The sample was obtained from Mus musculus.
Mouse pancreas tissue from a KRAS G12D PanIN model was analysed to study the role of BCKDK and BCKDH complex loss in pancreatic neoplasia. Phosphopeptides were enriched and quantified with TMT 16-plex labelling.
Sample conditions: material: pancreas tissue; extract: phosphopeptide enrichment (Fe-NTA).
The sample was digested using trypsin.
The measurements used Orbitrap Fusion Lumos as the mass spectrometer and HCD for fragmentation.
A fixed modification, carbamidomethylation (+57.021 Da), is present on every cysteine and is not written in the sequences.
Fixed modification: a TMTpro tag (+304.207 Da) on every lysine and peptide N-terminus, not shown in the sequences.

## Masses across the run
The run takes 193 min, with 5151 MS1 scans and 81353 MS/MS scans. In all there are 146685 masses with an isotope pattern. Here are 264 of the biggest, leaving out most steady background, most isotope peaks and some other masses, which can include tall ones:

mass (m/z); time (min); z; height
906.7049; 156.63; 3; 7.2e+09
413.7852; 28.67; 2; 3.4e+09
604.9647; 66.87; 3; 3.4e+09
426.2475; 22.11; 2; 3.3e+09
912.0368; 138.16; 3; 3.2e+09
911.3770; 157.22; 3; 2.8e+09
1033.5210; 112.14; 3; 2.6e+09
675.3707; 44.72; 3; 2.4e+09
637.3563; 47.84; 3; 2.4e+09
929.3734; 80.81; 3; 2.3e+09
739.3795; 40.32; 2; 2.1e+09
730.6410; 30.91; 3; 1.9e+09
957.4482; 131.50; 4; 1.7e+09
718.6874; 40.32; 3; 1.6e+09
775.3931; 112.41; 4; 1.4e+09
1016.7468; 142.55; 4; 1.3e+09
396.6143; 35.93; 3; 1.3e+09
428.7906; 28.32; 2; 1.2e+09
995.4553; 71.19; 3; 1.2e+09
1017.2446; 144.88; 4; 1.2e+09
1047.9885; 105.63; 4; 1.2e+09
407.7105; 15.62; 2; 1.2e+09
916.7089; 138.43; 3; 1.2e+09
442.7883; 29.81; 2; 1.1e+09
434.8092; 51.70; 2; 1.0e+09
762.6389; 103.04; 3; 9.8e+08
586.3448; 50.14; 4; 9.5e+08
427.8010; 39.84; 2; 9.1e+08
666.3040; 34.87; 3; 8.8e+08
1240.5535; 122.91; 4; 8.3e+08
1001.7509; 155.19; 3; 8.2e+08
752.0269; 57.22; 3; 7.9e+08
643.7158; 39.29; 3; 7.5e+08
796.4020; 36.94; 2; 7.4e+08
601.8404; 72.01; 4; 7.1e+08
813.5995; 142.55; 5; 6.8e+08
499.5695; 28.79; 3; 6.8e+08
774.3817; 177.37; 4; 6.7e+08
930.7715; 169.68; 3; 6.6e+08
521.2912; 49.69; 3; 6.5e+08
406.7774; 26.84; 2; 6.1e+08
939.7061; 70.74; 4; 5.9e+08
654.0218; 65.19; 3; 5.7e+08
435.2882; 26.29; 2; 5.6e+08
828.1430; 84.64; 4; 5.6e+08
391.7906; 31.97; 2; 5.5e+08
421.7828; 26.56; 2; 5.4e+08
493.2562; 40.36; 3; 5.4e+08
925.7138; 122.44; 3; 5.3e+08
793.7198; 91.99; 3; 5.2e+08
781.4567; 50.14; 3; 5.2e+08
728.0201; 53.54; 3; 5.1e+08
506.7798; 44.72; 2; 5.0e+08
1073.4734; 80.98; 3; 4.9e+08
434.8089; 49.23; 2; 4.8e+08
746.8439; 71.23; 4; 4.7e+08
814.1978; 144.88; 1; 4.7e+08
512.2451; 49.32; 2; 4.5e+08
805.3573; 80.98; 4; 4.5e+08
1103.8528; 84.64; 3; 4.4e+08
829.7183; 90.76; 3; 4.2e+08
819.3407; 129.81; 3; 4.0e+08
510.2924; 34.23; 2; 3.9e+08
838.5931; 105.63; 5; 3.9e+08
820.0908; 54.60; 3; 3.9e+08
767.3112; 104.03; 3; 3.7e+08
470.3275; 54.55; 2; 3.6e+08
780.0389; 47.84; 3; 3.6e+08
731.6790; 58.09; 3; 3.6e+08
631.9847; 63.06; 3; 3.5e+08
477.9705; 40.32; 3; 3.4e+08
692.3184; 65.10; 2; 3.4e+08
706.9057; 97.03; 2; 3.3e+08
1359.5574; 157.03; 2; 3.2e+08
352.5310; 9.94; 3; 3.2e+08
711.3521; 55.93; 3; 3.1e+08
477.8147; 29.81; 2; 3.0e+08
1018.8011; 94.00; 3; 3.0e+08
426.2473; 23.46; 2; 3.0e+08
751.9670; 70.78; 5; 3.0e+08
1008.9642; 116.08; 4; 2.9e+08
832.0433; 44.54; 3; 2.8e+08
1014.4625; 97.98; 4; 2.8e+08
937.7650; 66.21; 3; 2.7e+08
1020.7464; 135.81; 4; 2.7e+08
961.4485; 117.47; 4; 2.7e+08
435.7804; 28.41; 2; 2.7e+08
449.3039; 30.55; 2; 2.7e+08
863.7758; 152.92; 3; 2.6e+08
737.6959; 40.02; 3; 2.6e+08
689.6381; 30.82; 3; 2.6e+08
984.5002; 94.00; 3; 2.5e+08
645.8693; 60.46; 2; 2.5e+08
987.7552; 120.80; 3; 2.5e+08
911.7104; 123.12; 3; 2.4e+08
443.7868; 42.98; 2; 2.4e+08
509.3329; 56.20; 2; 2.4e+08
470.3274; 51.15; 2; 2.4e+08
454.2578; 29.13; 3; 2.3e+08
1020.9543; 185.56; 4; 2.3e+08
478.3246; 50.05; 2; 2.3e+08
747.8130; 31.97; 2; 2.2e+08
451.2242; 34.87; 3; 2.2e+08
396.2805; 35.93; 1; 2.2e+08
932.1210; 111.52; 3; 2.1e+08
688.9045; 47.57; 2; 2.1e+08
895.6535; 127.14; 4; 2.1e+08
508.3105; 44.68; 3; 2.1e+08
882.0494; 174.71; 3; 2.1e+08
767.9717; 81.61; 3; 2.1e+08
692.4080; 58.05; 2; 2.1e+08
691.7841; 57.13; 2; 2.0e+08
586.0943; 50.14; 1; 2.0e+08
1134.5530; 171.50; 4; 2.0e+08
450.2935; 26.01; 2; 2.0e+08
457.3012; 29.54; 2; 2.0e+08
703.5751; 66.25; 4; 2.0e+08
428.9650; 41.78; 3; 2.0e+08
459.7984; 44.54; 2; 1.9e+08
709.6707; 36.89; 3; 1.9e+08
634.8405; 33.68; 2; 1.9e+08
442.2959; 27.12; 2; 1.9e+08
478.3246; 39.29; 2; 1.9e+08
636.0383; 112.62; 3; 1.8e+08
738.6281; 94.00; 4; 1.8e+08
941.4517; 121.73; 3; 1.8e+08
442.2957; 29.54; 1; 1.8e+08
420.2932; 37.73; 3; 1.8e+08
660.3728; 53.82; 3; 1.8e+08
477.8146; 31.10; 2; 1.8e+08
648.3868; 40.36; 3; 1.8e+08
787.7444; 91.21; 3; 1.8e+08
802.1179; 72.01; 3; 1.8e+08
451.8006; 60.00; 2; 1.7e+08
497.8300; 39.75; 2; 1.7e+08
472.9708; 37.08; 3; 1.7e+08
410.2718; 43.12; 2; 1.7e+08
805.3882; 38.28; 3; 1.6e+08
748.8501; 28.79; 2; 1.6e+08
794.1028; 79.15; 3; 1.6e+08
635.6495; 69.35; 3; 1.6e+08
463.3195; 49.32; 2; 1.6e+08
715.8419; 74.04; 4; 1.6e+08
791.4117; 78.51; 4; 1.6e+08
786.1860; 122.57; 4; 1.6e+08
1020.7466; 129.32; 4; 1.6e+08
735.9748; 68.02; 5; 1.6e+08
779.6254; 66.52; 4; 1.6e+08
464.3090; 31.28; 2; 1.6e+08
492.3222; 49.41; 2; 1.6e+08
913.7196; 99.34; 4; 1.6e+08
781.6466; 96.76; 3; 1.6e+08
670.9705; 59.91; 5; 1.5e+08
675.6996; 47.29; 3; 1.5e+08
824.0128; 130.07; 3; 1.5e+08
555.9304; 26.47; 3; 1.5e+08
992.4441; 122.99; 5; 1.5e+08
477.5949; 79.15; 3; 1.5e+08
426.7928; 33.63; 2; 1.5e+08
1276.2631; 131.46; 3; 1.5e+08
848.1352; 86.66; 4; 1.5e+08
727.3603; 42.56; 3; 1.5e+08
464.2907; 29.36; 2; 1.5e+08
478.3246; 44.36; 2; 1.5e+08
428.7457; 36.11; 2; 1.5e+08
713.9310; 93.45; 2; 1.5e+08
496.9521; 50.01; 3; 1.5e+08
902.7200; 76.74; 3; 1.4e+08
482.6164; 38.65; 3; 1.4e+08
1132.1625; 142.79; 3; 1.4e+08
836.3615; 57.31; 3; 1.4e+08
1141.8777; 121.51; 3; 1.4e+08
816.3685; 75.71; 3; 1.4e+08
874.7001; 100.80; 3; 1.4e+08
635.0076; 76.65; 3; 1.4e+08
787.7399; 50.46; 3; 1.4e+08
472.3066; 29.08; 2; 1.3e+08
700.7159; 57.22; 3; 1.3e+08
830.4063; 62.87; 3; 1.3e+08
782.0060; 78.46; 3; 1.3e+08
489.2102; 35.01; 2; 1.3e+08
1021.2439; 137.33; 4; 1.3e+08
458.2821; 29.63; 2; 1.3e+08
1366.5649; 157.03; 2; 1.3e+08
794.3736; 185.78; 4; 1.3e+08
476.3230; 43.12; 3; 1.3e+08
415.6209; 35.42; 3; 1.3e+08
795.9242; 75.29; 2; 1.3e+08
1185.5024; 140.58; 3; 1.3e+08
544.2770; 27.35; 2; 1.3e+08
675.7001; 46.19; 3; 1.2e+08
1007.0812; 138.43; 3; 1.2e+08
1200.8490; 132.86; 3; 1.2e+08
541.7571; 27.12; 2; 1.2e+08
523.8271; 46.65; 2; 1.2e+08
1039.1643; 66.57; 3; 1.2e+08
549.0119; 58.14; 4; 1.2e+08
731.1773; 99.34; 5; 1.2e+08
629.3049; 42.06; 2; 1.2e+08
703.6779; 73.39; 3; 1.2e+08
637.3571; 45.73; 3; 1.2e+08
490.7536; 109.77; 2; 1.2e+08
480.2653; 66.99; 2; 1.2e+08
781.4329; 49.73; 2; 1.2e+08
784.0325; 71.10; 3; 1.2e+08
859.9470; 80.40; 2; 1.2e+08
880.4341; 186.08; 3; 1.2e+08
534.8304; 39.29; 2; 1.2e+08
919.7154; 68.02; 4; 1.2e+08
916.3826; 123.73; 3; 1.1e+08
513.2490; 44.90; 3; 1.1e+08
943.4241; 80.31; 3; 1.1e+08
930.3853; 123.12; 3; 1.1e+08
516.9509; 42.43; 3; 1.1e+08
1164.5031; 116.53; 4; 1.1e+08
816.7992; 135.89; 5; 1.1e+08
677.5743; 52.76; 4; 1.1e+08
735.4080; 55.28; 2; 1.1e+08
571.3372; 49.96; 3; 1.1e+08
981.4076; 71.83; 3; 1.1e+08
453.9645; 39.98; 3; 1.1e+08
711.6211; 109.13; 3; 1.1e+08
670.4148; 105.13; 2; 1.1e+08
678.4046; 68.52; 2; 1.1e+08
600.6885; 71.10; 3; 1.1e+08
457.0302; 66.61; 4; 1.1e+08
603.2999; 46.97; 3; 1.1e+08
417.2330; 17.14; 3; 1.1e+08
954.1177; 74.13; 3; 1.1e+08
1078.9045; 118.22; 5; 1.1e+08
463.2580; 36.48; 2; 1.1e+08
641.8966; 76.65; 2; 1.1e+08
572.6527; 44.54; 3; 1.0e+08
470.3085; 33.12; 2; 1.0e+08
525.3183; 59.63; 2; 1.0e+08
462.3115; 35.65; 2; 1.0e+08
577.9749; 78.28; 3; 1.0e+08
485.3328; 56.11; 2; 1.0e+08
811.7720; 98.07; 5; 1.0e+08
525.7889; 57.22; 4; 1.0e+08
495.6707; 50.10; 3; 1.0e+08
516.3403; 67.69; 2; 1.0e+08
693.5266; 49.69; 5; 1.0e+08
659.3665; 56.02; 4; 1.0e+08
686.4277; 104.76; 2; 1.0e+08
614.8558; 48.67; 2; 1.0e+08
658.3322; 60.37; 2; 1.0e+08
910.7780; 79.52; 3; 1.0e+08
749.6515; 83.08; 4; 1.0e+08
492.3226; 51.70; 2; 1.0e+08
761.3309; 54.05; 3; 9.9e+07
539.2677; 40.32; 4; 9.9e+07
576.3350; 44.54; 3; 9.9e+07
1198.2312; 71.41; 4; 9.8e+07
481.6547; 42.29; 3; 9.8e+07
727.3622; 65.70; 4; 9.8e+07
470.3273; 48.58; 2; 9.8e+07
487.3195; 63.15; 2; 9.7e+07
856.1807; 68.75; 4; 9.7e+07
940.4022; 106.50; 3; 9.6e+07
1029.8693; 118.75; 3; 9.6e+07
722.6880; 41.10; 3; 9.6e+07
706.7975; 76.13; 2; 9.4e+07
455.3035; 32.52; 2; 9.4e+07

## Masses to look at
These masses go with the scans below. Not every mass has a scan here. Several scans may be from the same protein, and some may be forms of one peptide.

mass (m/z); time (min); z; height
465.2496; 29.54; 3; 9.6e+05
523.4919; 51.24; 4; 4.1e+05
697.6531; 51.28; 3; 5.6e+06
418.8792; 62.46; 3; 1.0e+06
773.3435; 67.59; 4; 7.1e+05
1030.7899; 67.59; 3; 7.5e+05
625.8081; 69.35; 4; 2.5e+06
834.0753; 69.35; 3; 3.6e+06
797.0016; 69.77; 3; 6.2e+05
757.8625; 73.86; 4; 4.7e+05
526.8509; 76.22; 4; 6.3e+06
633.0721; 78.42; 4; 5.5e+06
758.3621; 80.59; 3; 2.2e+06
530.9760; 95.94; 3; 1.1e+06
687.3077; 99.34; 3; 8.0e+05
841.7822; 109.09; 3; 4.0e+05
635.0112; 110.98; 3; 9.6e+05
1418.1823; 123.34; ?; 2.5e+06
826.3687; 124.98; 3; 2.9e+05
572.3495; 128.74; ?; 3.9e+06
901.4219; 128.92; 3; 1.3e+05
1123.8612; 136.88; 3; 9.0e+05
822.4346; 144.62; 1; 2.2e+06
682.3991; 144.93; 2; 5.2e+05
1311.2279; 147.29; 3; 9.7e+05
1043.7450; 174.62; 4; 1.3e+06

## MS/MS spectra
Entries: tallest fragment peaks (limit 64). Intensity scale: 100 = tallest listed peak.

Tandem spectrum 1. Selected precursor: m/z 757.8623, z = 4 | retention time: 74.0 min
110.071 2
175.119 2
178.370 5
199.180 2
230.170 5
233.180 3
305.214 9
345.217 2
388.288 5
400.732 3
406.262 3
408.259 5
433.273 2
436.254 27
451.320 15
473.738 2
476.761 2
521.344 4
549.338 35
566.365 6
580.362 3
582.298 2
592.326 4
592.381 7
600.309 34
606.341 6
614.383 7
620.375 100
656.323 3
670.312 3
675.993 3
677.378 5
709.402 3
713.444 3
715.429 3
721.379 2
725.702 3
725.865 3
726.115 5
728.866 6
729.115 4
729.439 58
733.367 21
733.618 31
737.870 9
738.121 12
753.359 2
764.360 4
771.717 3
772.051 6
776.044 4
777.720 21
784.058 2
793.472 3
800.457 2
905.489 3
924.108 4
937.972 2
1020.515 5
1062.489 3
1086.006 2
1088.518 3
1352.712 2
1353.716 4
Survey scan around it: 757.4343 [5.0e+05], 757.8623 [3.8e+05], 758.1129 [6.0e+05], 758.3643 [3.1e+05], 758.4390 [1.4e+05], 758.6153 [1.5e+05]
Peak assignments:
175.119	y1
600.309	y6
670.312	y19 3+
606.341	b3
677.378	b4
905.489	b6
1020.515	b7
937.972	b15 2+
725.702	b18 3+
582.298	y6-H2O
764.360	y16-H3PO4 2+
733.367	prec-H3PO4 4+
753.359	prec-H2O 4+
305.214	intact tag
733.618	prec-H3PO4 4+ M+1
Sequence: SVDALDDINRPGSTESGRSS[Phospho]PPSSGR
ID confidence: weak
Close rivals: SVDALDDINRPGSTES[Phospho]GRSSPPSSGR [very weak]; SVDALDDINRPGSTESGRS[Phospho]SPPSSGR [very weak]
From: Lipolysis-stimulated lipoprotein receptor (Lsr, Q99KG5)

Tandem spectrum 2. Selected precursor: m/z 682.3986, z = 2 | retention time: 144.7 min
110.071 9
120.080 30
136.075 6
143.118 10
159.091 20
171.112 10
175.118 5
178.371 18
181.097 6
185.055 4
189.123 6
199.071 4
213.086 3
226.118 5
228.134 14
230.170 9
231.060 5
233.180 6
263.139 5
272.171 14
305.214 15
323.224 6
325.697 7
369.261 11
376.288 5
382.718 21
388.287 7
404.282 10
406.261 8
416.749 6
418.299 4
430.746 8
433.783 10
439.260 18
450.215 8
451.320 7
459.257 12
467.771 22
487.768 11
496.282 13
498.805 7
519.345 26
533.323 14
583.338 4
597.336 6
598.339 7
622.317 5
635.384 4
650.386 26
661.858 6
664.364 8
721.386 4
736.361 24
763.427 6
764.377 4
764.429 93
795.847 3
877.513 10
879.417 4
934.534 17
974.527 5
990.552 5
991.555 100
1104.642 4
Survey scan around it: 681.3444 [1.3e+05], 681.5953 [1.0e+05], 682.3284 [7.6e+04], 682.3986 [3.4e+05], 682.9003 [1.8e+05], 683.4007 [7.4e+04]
Peak assignments:
189.123	y2
406.261	b1
519.345	b2
650.386	b3
764.429	b4
877.513	b5
934.534	b6
991.555	b7
1104.642	b8
171.112	y2-H2O
974.527	b7-NH3
228.134	int(LGG)
305.214	intact tag
Sequence: TLMNLGGLAVA
ID confidence: very strong
From: Transgelin-2 (Tagln2, Q9WVA4)

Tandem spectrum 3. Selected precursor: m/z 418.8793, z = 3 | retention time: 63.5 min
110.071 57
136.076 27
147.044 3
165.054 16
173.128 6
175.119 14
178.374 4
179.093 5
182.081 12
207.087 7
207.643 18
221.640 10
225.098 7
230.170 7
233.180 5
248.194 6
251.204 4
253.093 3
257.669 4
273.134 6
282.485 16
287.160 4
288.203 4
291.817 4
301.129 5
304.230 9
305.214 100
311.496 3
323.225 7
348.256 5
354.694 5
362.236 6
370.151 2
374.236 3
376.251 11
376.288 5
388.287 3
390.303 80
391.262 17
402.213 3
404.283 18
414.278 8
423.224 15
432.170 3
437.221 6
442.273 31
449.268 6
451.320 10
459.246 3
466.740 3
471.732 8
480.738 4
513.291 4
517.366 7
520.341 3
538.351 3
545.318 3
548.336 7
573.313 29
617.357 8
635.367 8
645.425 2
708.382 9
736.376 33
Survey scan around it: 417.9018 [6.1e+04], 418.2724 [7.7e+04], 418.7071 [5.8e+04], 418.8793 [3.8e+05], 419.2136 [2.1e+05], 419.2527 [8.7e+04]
Peak assignments:
182.081	y1
442.273	b1
221.640	b1 2+
573.313	b2
287.160	b2 2+
736.376	b3
437.221	b4 2+
480.738	b5 2+
471.732	b5-H2O 2+
414.278	a1
545.318	a2
708.382	a3
432.170	int(MYH)
110.071	H immonium
136.076	Y immonium
305.214	intact tag
Sequence: HMYHSLY
ID confidence: strong
From: Large ribosomal subunit protein eL19 (Rpl19, P84099)

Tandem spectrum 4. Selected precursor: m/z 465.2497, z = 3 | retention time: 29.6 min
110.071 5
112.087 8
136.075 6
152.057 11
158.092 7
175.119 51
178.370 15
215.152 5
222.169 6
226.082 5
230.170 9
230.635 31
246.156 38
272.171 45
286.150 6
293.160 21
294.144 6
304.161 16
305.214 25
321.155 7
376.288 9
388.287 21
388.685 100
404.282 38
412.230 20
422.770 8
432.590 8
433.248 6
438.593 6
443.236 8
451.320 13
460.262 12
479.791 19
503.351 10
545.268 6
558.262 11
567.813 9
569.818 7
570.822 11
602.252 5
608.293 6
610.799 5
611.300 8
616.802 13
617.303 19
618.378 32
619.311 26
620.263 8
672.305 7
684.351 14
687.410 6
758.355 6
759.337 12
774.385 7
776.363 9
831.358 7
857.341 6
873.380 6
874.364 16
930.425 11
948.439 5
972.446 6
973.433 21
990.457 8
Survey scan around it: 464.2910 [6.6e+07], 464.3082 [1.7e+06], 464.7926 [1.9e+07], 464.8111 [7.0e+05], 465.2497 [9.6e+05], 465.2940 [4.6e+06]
Peak assignments:
175.119	y1
304.161	y2
460.262	y3
230.635	y3 2+
776.363	y6
388.685	y6 2+
990.457	y8
404.282	b1
503.351	b2
618.378	b3
158.092	y1-NH3
286.150	y2-H2O
443.236	y3-NH3
558.262	y4-NH3
672.305	y5-NH3
758.355	y6-H2O
759.337	y6-NH3
873.380	y7-H2O
874.364	y7-NH3
972.446	y8-H2O
973.433	y8-NH3
376.288	a1
112.087	R-NH3 immonium
305.214	intact tag
Sequence: VVDSNDRER
ID confidence: very strong
From: ADP-ribosylation factor 4 (Arf4, P61750) (or a close relative)

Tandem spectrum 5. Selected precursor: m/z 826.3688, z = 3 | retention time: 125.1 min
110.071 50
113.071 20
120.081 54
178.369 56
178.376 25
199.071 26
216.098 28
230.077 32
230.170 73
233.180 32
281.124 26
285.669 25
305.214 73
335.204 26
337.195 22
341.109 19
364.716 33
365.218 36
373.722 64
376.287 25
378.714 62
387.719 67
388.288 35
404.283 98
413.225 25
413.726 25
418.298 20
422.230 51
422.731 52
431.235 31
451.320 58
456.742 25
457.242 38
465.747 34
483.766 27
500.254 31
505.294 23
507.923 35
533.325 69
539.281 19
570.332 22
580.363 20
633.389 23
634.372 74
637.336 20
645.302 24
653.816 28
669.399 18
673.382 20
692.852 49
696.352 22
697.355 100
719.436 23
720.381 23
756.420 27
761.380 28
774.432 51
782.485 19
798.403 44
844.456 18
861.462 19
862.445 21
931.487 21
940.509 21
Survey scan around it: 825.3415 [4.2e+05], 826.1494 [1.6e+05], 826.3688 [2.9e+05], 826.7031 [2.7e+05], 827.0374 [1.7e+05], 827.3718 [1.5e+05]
Peak assignments:
451.320	y1
669.399	y3
335.204	y3 2+
756.420	y4
378.714	y4 2+
413.225	y5-H3PO4 2+
456.742	y6-H3PO4 2+
120.081	F immonium
305.214	intact tag
413.726	y5-H3PO4 2+ M+1
Sequence: MAT[Phospho]CSRQFTSS[Phospho]SSMK
ID confidence: very weak
Close rivals: MATCS[Phospho]RQFTSS[Phospho]SSMK [very weak]; MATCSRQFTS[Phospho]S[Phospho]SSMK [very weak]; MATCSRQFT[Phospho]SS[Phospho]SSMK [very weak]
From: Keratin, type I cytoskeletal 14 (Krt14, Q61781) (or a close relative), a common contaminant, if the peptide is right

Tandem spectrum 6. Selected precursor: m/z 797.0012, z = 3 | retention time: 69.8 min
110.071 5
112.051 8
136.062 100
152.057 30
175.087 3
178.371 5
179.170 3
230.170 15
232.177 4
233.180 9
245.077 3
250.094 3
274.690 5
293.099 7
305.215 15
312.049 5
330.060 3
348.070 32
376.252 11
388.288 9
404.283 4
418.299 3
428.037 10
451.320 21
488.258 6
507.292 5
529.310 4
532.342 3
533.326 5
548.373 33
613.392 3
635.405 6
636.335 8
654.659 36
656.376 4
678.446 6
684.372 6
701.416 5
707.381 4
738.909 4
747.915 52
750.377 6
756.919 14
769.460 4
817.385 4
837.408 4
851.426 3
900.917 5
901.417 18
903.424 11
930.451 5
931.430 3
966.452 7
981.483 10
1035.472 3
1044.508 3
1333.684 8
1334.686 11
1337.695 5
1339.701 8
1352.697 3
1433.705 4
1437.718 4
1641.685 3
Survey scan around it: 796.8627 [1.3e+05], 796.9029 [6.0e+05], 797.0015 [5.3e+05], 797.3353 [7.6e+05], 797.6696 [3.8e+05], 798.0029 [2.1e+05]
Peak assignments: none
Sequence: unknown

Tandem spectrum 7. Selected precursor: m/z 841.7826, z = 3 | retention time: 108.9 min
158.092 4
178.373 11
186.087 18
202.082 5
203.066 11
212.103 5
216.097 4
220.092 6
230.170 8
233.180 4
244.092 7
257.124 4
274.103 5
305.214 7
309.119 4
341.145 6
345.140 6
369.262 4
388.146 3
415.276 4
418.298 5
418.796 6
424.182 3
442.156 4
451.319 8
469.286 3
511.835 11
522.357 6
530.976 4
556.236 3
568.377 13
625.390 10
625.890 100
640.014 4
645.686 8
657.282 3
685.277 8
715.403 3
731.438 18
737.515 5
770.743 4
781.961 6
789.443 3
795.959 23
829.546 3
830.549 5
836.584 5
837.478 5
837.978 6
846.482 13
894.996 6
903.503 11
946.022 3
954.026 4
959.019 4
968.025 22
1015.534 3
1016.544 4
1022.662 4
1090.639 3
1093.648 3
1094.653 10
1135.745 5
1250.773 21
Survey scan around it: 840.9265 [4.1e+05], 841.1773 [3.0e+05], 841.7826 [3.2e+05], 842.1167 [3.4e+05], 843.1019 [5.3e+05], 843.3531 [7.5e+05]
Peak assignments:
220.092	y2
737.515	b1
369.262	b1 2+
836.584	b2
418.796	b2 2+
1022.662	b3
511.835	b3 2+
1135.745	b4
568.377	b4 2+
1250.773	b5
625.890	b5 2+
731.438	b7 2+
795.959	b8 2+
846.482	b9 2+
903.503	b10 2+
968.025	b11 2+
202.082	y2-H2O
203.066	y2-NH3
274.103	y3-NH3
388.146	y4-NH3
837.478	b9-H2O 2+
894.996	b10-NH3 2+
959.019	b11-H2O 2+
158.092	int(AN-CO)
186.087	int(AN)
212.103	int(PN)
216.097	int(TN)
244.092	int(NE)
257.124	int(ANA)
341.145	int(PNE)
345.140	int(NET)
556.236	int(PNETN)
685.277	int(PNETNE)
305.214	intact tag
837.978	b9-H2O 2+ M+1
Sequence: KVWLDPNETNEIANANS
ID confidence: very strong
From: Large ribosomal subunit protein eL19 (Rpl19, P84099)

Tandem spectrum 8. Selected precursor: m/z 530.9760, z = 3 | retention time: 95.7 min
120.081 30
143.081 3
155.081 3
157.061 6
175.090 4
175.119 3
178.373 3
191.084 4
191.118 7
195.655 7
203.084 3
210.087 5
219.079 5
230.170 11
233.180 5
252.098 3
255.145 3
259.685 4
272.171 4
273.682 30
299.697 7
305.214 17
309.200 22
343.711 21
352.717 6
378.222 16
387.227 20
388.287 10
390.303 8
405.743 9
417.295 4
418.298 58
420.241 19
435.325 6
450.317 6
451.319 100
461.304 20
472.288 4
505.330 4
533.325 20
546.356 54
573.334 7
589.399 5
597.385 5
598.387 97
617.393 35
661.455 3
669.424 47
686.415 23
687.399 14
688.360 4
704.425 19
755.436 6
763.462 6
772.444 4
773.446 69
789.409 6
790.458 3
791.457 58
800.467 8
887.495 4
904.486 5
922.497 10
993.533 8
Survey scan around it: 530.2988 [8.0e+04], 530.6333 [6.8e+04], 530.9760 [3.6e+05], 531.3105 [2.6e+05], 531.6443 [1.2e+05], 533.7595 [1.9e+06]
Peak assignments:
451.319	y1
598.387	y2
299.697	y2 2+
669.424	y3
800.467	y4
887.495	y5
418.298	b1
546.356	b2
617.393	b3
704.425	b4
791.457	b5
922.497	b6
993.533	b7
686.415	b4-H2O
687.399	b4-NH3
773.446	b5-H2O
904.486	b6-H2O
390.303	a1
589.399	a3
763.462	a5
175.090	int(MA-CO)
191.084	int(SM-CO)
203.084	int(MA)
219.079	int(SM)
120.081	F immonium
305.214	intact tag
Sequence: IQASSMAFK
ID confidence: very strong
From: Transgelin-2 (Tagln2, Q9WVA4)
Further peaks fit a co-eluting peptide: DIPGLTDTTVPR/3 at m/z 530.30, with y1 175.119, y2 272.171, y4 472.288, b2 533.325, y5 573.334, y6 688.360, y7 789.409

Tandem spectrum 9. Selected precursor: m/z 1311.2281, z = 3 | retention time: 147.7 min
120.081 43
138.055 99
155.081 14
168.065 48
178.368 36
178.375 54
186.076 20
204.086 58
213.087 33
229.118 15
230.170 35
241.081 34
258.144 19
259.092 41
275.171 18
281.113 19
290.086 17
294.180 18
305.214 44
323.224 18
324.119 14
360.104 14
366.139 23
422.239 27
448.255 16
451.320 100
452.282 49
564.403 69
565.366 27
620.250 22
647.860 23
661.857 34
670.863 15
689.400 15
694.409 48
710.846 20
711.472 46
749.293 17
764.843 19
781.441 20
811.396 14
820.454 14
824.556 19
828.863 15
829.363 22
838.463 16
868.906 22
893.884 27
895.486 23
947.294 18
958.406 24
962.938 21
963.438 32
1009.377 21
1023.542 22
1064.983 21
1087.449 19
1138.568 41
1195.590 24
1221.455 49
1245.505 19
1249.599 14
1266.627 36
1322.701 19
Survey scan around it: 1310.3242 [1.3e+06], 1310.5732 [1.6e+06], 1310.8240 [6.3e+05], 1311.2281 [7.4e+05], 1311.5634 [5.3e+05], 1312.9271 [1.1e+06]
Peak assignments:
451.320	y1
565.366	y2
838.463	y4
1245.505	b7
305.214	intact tag
Sequence: DS[Phospho]DWVEELAVEEEDSQAEDSDEDSLCNK
ID confidence: weak
Close rivals: GYGHGQGSYSSYSNSYNSPGGGGGSDY[Phospho]SYDSK at M+1 [very weak]
From: E3 ubiquitin-protein ligase UBR4 (Ubr4, A2AN08), if the peptide is right

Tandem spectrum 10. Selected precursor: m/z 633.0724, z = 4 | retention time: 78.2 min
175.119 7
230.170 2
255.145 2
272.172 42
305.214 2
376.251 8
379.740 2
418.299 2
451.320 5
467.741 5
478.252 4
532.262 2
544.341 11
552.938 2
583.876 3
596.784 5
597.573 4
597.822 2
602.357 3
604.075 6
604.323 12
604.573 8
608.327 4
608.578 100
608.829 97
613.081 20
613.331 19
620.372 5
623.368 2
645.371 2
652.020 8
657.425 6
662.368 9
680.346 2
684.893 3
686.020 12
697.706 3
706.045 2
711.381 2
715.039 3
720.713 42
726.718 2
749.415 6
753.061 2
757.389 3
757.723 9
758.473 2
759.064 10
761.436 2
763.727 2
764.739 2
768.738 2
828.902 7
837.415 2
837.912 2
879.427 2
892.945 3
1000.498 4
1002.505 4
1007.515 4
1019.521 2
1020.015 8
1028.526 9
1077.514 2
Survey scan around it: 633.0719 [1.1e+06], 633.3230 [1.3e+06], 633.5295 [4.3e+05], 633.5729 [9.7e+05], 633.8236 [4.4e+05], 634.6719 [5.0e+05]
Peak assignments:
175.119	y1
272.172	y2
1077.514	y17 2+
376.251	b1
544.341	b3
657.425	b4
758.473	b5
620.372	b9 2+
684.893	b10 2+
749.415	b11 2+
652.020	b14 3+
697.706	b15 3+
255.145	y2-NH3
478.252	y4-H3PO4
467.741	y7-H3PO4 2+
532.262	y8-H3PO4 2+
596.784	y9-H3PO4 2+
837.415	y13-H3PO4 2+
1028.526	y17-H3PO4 2+
608.578	prec-H3PO4 4+
305.214	intact tag
608.829	prec-H3PO4 4+ M+1
837.912	y13-H3PO4 2+ M+1
Sequence: APALTPIRDEEWNRHS[Phospho]PR
ID confidence: very strong
From: Lipolysis-stimulated lipoprotein receptor (Lsr, Q99KG5)

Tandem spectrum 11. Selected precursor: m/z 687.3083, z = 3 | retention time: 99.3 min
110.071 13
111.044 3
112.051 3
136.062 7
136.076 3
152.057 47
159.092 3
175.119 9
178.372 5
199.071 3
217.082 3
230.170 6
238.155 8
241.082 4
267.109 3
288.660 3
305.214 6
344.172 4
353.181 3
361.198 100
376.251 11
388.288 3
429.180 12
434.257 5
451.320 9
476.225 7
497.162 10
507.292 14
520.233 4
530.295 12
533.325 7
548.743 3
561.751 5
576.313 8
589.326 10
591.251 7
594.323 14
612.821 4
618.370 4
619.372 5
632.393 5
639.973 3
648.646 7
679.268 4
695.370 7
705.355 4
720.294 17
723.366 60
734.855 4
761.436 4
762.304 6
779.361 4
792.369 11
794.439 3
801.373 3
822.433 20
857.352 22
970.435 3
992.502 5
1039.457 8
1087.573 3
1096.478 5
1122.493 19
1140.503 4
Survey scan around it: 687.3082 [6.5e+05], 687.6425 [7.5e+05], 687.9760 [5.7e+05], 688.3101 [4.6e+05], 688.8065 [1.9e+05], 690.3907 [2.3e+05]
Peak assignments:
175.119	y1
361.198	y2
476.225	y3
591.251	y4
720.294	y5
857.352	y6
429.180	y6 2+
970.435	y7
376.251	b1
507.292	b2
594.323	b3
723.366	b4
822.433	b5
344.172	y2-NH3
1039.457	y8-H3PO4
520.233	y8-H3PO4 2+
1140.503	y9-H3PO4
576.313	b3-H2O
705.355	b4-H2O
992.502	b7-H3PO4
801.373	b12-H3PO4 2+
695.370	a4
794.439	a5
199.071	int(SE-H2O)
217.082	int(SE)
267.109	int(HE)
497.162	int(EVTS[Phospho])
110.071	H immonium
159.092	W immonium
305.214	intact tag
Sequence: AMSEVTS[Phospho]LHEDDWR
ID confidence: very strong
From: Lipolysis-stimulated lipoprotein receptor (Lsr, Q99KG5)

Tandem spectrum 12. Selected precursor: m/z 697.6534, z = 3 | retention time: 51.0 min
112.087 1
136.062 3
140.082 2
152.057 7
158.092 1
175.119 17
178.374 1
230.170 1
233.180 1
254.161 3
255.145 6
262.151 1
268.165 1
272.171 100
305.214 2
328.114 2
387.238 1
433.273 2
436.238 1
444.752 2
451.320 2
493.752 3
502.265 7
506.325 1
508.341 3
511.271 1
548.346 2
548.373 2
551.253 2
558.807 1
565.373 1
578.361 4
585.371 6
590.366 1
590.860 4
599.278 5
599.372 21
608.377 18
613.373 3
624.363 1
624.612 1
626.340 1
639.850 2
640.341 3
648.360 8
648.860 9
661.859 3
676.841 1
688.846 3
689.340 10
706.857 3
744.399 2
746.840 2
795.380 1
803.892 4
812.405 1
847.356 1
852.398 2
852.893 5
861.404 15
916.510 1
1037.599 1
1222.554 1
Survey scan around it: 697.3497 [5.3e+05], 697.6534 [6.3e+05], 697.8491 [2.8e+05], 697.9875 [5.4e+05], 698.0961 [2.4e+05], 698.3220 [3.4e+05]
Peak assignments:
175.119	y1
272.171	y2
599.278	y5
548.346	b2
551.253	b6 2+
746.840	b9 2+
158.092	y1-NH3
254.161	y2-H2O
255.145	y2-NH3
387.238	b4-H3PO4 2+
444.752	b5-H3PO4 2+
502.265	b6-H3PO4 2+
558.807	b7-H3PO4 2+
640.341	b8-H3PO4 2+
803.892	b11-H3PO4 2+
861.404	b12-H3PO4 2+
328.114	int(DPD)
112.087	R-NH3 immonium
305.214	intact tag
Sequence: SRS[Phospho]RDDLYDPDDPR
ID confidence: strong
Close rivals: S[Phospho]RSRDDLYDPDDPR [very weak]
From: Lipolysis-stimulated lipoprotein receptor (Lsr, Q99KG5)

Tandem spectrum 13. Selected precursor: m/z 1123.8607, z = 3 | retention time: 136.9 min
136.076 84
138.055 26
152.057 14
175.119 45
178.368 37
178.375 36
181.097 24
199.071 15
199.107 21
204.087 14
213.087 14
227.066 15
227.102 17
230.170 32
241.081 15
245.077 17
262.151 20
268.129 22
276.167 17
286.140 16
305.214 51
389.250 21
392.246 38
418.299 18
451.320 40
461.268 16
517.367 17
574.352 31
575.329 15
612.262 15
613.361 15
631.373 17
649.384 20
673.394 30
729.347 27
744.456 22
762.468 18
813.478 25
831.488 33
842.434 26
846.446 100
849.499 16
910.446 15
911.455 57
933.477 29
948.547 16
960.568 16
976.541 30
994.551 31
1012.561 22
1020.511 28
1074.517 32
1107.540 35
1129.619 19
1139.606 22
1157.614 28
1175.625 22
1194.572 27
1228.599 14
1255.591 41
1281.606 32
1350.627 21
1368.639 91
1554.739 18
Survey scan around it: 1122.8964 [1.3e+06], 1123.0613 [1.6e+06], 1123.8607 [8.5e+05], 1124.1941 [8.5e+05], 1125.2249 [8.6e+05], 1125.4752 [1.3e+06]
Peak assignments:
175.119	y1
276.167	y2
389.250	y3
575.329	y4
846.446	y7
933.477	y8
1020.511	y9
1107.540	y10
1194.572	y11
1281.606	y12
1368.639	y13
1554.739	y15
392.246	b1
729.347	b4
842.434	b5
1255.591	b8
1350.627	y13-H2O
461.268	b2-H3PO4
574.352	b3-H3PO4
631.373	b4-H3PO4
744.456	b5-H3PO4
831.488	b6-H3PO4
911.455	b6-H2O
994.551	b7-H3PO4
1074.517	b7-H2O
1157.614	b8-H3PO4
181.097	int(PT-H2O)
199.107	int(PT)
268.129	int(PTS-H2O)
286.140	int(PTS)
136.076	Y immonium
305.214	intact tag
Sequence: SS[Phospho]LGLSYYPTSSTSSVSSSSSSPSSWLTR
ID confidence: strong
From: Emerin (Emd, O08579)

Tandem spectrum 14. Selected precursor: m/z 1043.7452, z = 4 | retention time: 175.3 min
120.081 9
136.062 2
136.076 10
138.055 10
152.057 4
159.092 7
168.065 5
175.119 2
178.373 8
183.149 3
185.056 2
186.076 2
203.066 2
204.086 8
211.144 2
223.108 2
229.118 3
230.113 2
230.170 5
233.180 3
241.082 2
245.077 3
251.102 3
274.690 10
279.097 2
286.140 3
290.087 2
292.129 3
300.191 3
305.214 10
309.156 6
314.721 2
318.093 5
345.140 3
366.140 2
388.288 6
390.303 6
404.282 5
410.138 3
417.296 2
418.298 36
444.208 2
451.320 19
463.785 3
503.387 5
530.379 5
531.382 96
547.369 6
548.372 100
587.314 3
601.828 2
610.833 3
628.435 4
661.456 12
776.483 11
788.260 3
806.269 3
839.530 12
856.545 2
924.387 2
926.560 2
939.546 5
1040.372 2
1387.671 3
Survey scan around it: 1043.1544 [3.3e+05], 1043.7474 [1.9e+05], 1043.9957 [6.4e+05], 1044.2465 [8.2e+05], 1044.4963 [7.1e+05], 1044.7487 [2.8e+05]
Peak assignments:
451.320	y1
548.372	y2
274.690	y2 2+
661.456	y3
776.483	y4
939.546	y5
1387.671	y9
418.298	b1
531.382	b2
628.435	b3
839.530	b5
926.560	b6
390.303	a1
503.387	a2
183.149	int(LP-CO)
185.056	int(SD-H2O)
203.066	int(SD)
211.144	int(LP)
223.108	int(SY-CO)
229.118	int(DL)
230.113	int(SAA)
251.102	int(SY)
279.097	int(YD)
286.140	int(AVD)
292.129	int(YQ)
309.156	int(PPN)
318.093	int(DSD)
345.140	int(DSAA)
410.138	int(DMY)
120.081	F immonium
136.076	Y immonium
305.214	intact tag
Sequence: LLPPNSS[Phospho]SSSFSYQFSDLDSAAVDSDMYDLPK
ID confidence: very weak
Close rivals: LLPPNSSS[Phospho]SSFSYQFSDLDSAAVDSDMYDLPK [very weak]; LLPPNSSSS[Phospho]SFSYQFSDLDSAAVDSDMYDLPK [very weak]; LLPPNSSSSS[Phospho]FSYQFSDLDSAAVDSDMYDLPK [very weak]
From: Emerin (Emd, O08579), if the peptide is right

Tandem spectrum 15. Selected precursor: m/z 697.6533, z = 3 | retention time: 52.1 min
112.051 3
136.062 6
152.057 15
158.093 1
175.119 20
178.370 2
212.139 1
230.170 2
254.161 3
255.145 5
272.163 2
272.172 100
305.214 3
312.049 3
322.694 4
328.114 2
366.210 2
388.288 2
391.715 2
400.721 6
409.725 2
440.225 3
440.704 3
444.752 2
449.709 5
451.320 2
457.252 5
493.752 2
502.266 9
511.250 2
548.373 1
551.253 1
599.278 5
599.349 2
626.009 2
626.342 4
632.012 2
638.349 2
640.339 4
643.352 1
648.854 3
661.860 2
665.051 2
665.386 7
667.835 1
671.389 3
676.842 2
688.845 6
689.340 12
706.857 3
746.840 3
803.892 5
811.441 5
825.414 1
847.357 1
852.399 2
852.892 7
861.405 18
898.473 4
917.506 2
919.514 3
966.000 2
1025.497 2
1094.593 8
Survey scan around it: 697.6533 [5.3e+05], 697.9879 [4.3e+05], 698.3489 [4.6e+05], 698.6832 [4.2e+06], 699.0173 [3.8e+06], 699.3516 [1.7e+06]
The same precursor as scan 12. Recurring here: scan 12's b6 2+, b9 2+, y1, y2 and y5.
Peak assignments:
175.119	y1
272.172	y2
599.278	y5
551.253	b6 2+
746.840	b9 2+
158.093	y1-NH3
254.161	y2-H2O
255.145	y2-NH3
444.752	b5-H3PO4 2+
502.266	b6-H3PO4 2+
640.339	b8-H3PO4 2+
803.892	b11-H3PO4 2+
861.405	b12-H3PO4 2+
328.114	int(DPD)
305.214	intact tag
Sequence: SRS[Phospho]RDDLYDPDDPR
ID confidence: weak
Close rivals: S[Phospho]RSRDDLYDPDDPR [weak]
From: Lipolysis-stimulated lipoprotein receptor (Lsr, Q99KG5)

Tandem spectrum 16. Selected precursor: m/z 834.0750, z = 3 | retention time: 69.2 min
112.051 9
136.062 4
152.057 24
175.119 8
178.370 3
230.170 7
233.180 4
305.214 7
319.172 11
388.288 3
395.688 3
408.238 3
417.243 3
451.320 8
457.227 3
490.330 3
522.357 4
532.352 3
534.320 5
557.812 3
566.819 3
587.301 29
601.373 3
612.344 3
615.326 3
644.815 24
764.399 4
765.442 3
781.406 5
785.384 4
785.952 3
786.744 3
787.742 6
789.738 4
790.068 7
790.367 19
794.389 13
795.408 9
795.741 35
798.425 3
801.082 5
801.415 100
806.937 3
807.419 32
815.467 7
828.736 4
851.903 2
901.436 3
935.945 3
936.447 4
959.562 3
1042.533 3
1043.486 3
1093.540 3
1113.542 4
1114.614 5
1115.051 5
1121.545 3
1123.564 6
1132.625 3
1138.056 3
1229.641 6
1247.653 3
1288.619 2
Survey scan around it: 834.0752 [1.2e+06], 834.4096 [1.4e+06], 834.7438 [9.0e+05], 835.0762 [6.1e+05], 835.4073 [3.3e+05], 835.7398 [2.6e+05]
Peak assignments:
175.119	y1
319.172	y3
790.367	y8
395.688	y8 2+
587.301	y11 2+
1288.619	y12
644.815	y12 2+
794.389	y15 2+
851.903	y16 2+
901.436	y17 2+
532.352	b2
798.425	b4
457.227	b5 2+
1043.486	y10-NH3
785.384	y15-H2O 2+
935.945	y18-H3PO4 2+
601.373	b3-H3PO4
815.467	b5-H3PO4
408.238	b5-H3PO4 2+
1114.614	b8-H3PO4
557.812	b8-H3PO4 2+
1229.641	b9-H3PO4
615.326	b9-H3PO4 2+
806.937	b12-H3PO4 2+
1042.533	b17-H3PO4 2+
801.415	prec-H3PO4 3+
305.214	intact tag
936.447	y18-H3PO4 2+ M+1
Sequence: ARS[Phospho]VDALDDINRPGSTESGR
ID confidence: strong
From: Lipolysis-stimulated lipoprotein receptor (Lsr, Q99KG5)

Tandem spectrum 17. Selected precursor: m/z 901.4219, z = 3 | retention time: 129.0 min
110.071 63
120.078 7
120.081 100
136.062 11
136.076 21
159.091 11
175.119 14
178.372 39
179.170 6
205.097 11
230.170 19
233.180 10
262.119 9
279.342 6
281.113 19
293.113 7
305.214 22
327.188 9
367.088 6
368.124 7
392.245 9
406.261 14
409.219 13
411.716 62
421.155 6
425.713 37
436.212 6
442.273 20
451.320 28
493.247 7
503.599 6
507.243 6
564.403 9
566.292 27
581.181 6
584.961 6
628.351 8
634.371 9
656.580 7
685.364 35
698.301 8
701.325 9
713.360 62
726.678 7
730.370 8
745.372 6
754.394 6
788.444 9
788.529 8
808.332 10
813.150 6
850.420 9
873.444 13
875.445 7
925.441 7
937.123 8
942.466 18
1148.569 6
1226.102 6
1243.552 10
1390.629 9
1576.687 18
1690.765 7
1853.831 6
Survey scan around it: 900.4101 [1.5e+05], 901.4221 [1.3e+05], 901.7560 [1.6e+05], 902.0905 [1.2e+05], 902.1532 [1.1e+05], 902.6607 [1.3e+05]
Peak assignments:
175.119	y1
409.219	y3
701.325	y5
942.466	y7
1243.552	y10
1390.629	y11
1576.687	y13
406.261	b1
566.292	b2
713.360	b3
850.420	b4
425.713	b4 2+
507.243	b5 2+
925.441	y7-NH3
685.364	a3
205.097	int(FG)
293.113	int(YE)
110.071	H immonium
120.081	F immonium
136.076	Y immonium
305.214	intact tag
Sequence: TCFHYLGEFGEDQIYEAYR
ID confidence: very strong
From: Marginal zone B- and B1-cell-specific protein (Mzb1, Q9D8I1)

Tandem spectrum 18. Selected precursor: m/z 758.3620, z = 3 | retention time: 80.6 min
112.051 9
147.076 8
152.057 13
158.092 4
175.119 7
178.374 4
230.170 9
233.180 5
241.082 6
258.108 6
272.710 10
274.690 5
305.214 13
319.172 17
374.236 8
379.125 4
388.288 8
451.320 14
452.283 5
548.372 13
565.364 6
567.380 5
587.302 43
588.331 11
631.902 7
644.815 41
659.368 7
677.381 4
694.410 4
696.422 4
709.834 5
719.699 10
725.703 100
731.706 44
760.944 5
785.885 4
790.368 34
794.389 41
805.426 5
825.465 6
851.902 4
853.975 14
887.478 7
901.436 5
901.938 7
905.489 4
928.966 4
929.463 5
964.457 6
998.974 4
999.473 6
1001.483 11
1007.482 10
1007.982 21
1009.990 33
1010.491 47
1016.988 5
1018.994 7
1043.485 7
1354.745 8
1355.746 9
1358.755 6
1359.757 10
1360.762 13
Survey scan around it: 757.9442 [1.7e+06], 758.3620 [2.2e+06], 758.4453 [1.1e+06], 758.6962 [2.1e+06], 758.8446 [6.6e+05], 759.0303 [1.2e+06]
Relative to scan 16, the neutral mass is about 227.14 Da lighter. Recurring here: that scan's y1, y3, y8, y11 2+, y12 2+, y15 2+, y16 2+ and y17 2+.
Peak assignments:
175.119	y1
319.172	y3
790.368	y8
587.302	y11 2+
644.815	y12 2+
794.389	y15 2+
851.902	y16 2+
901.436	y17 2+
158.092	y1-NH3
1043.485	y10-NH3
588.331	b3-H3PO4
659.368	b4-H3PO4
887.478	b6-H3PO4
928.966	b15-H3PO4 2+
725.703	prec-H3PO4 3+
305.214	intact tag
901.938	y17 2+ M+1
929.463	b15-H3PO4 2+ M+1
Sequence: S[Phospho]VDALDDINRPGSTESGR
ID confidence: very strong
From: Lipolysis-stimulated lipoprotein receptor (Lsr, Q99KG5)

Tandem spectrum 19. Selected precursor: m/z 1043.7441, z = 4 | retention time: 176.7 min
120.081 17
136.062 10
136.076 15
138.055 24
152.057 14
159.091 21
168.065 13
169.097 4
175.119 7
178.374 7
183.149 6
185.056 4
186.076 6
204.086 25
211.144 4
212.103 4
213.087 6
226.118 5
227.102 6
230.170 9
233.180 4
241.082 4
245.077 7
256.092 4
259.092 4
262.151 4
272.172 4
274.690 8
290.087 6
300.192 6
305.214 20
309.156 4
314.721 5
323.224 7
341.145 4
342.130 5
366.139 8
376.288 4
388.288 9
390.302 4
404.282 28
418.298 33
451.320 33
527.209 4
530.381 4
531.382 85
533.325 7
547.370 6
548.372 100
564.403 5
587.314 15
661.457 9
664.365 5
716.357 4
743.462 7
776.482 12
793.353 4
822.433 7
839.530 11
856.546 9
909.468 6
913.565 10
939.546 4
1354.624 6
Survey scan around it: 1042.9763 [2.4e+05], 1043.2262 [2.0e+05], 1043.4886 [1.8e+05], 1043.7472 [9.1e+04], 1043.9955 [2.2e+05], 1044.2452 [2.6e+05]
Peak assignments:
451.320	y1
548.372	y2
274.690	y2 2+
661.457	y3
776.482	y4
939.546	y5
418.298	b1
531.382	b2
839.530	b5
390.302	a1
183.149	int(LP-CO)
211.144	int(LP)
212.103	int(PN)
309.156	int(PPN)
120.081	F immonium
136.076	Y immonium
305.214	intact tag
Sequence: LLPPNS[Phospho]SSSSFSYQFSDLDSAAVDSDMYDLPK
ID confidence: very weak
Close rivals: LLPPNSS[Phospho]SSSFSYQFSDLDSAAVDSDMYDLPK [very weak]; LLPPNSSS[Phospho]SSFSYQFSDLDSAAVDSDMYDLPK [very weak]; LLPPNSSSS[Phospho]SFSYQFSDLDSAAVDSDMYDLPK [very weak]
From: Emerin (Emd, O08579), if the peptide is right

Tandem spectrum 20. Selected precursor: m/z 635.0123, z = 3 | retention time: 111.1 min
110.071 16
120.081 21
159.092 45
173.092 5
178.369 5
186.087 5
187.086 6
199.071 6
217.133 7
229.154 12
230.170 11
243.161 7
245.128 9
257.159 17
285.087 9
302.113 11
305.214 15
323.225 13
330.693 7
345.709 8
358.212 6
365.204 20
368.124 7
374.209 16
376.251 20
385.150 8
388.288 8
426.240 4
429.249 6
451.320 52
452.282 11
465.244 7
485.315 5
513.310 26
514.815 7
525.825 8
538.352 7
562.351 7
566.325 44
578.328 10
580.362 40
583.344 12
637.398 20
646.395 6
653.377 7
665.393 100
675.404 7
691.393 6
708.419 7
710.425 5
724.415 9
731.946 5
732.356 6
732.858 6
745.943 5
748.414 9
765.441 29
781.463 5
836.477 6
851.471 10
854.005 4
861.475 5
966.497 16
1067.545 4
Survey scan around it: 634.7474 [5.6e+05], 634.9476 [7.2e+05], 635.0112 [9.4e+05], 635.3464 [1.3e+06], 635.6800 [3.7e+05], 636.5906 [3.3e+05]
Peak assignments:
451.320	y1
580.362	y2
708.419	y3
765.441	y4
836.477	y5
452.282	b1
566.325	b2
665.393	b3
851.471	b4
966.497	b5
1067.545	b6
562.351	y2-H2O
691.393	y3-NH3
345.709	y3-H2O 2+
748.414	y4-NH3
637.398	a3
173.092	int(TA)
186.087	int(GQ)
302.113	int(WD)
120.081	F immonium
159.092	W immonium
305.214	intact tag
Sequence: FNVWDTAGQEK
ID confidence: very strong
From: GTP-binding nuclear protein Ran (Ran, P62827) (or a close relative)

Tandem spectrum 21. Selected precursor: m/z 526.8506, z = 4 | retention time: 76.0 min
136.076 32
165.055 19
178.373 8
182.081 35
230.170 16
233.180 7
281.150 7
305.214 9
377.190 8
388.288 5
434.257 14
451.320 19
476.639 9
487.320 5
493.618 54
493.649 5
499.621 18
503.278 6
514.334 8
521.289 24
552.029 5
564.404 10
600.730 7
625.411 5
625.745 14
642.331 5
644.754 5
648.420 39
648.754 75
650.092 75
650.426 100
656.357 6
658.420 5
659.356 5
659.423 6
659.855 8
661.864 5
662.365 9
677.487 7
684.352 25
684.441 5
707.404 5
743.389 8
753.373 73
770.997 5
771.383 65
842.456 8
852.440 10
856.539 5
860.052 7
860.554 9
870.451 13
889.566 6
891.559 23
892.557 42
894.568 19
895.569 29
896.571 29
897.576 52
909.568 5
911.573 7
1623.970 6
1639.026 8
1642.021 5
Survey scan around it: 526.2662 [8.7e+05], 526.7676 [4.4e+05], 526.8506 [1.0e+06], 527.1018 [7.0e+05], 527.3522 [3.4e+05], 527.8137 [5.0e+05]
Peak assignments:
451.320	y1
564.404	y2
677.487	y3
684.441	y6 2+
476.639	b4 3+
770.997	b5 2+
514.334	b5 3+
552.029	b6 3+
305.214	intact tag
Sequence: KKEELLK
ID confidence: very weak
Close rivals: KKEEIIK [very weak]; KKEEILK [very weak]; EEKKLIK [very weak]
From: Large ribosomal subunit protein eL19 (Rpl19, P84099) (or a close relative), if the peptide is right

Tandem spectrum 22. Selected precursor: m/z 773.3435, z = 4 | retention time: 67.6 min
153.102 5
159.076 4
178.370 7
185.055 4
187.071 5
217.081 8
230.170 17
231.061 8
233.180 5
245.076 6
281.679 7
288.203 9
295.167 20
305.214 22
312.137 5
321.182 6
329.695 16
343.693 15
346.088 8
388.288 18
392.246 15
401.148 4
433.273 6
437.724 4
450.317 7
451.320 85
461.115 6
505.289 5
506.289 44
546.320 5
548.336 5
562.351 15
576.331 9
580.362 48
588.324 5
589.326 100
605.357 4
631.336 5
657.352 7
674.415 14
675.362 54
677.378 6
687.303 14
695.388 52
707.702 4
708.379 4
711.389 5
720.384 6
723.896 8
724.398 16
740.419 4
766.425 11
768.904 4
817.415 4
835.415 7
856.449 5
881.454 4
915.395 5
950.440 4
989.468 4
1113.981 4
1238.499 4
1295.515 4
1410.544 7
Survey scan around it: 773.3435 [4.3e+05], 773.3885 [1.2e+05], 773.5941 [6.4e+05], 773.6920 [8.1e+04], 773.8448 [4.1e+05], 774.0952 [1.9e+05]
Peak assignments:
451.320	y1
580.362	y2
695.388	y3
766.425	y4
881.454	y5
392.246	b1
506.289	b2
687.303	b3
915.395	b5
562.351	y2-H2O
281.679	y2-H2O 2+
677.378	y3-H2O
589.326	b3-H3PO4
817.415	b5-H3PO4
989.468	b7-H3PO4
711.389	b8-H3PO4 2+
768.904	b9-H3PO4 2+
1113.981	b15-H3PO4 2+
159.076	int(DA-CO)
187.071	int(DA)
217.081	int(DE-CO)
231.061	int(DD)
245.076	int(DE)
346.088	int(DDD)
401.148	int(PMGD)
461.115	int(DDDD)
548.336	int(DK)
605.357	int(GDK)
720.384	int(GDKD)
305.214	intact tag
Sequence: SNT[Phospho]PMGDKDDDDDDDADEK
ID confidence: very strong
From: E3 ubiquitin-protein ligase UBR4 (Ubr4, A2AN08)

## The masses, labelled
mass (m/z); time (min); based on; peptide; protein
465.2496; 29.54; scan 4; VVDSNDRER; Arf4 (or a close relative)
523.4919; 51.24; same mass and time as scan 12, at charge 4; SRS[Phospho]RDDLYDPDDPR (site uncertain); Lsr
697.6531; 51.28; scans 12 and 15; SRS[Phospho]RDDLYDPDDPR (site uncertain); Lsr
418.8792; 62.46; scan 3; HMYHSLY; Rpl19
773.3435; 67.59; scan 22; SNT[Phospho]PMGDKDDDDDDDADEK; Ubr4
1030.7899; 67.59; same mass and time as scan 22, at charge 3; SNT[Phospho]PMGDKDDDDDDDADEK; Ubr4
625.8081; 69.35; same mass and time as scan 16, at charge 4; ARS[Phospho]VDALDDINRPGSTESGR; Lsr
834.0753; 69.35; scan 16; ARS[Phospho]VDALDDINRPGSTESGR; Lsr
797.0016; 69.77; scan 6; unknown; -
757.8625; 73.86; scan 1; SVDALDDINRPGSTESGRSS[Phospho]PPSSGR (site uncertain); Lsr
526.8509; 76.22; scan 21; KKEELLK (only a guess); Rpl19 (or a close relative), if the peptide is right
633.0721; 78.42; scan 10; APALTPIRDEEWNRHS[Phospho]PR; Lsr
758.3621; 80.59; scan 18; S[Phospho]VDALDDINRPGSTESGR; Lsr
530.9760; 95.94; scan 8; IQASSMAFK; Tagln2
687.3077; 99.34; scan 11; AMSEVTS[Phospho]LHEDDWR; Lsr
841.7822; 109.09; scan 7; KVWLDPNETNEIANANS; Rpl19
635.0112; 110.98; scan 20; FNVWDTAGQEK; Ran (or a close relative)
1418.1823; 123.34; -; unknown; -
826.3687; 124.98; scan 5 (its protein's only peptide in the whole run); MAT[Phospho]CSRQFTSS[Phospho]SSMK (only a guess); Krt14 (or a close relative), a contaminant, if the peptide is right (rests on one peptide)
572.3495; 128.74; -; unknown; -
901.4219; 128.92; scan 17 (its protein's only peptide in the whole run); TCFHYLGEFGEDQIYEAYR; Mzb1 (rests on one peptide)
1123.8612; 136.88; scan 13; SS[Phospho]LGLSYYPTSSTSSVSSSSSSPSSWLTR; Emd
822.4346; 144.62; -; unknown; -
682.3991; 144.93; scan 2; TLMNLGGLAVA; Tagln2
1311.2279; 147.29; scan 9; DS[Phospho]DWVEELAVEEEDSQAEDSDEDSLCNK (uncertain); Ubr4, if the peptide is right
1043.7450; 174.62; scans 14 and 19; LLPPNSS[Phospho]SSSFSYQFSDLDSAAVDSDMYDLPK (only a guess); Emd, if the peptide is right

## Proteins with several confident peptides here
- Scans 1, 10, 11, 12, 15, 16 and 18: 6 peptides of Lipolysis-stimulated lipoprotein receptor (Lsr, Q99KG5). These scans cover residues 373-386, 392-409, 434-461 and 471-484 of its 594 residues.
- Scans 2 and 8: 2 peptides of Transgelin-2 (Tagln2, Q9WVA4). These scans cover residues 80-88 and 128-138 of its 199 residues.
- Scans 3 and 7: 2 peptides of Large ribosomal subunit protein eL19 (Rpl19, P84099). These scans cover residues 21-37 and 118-124 of its 196 residues. Scan 21 may belong here too.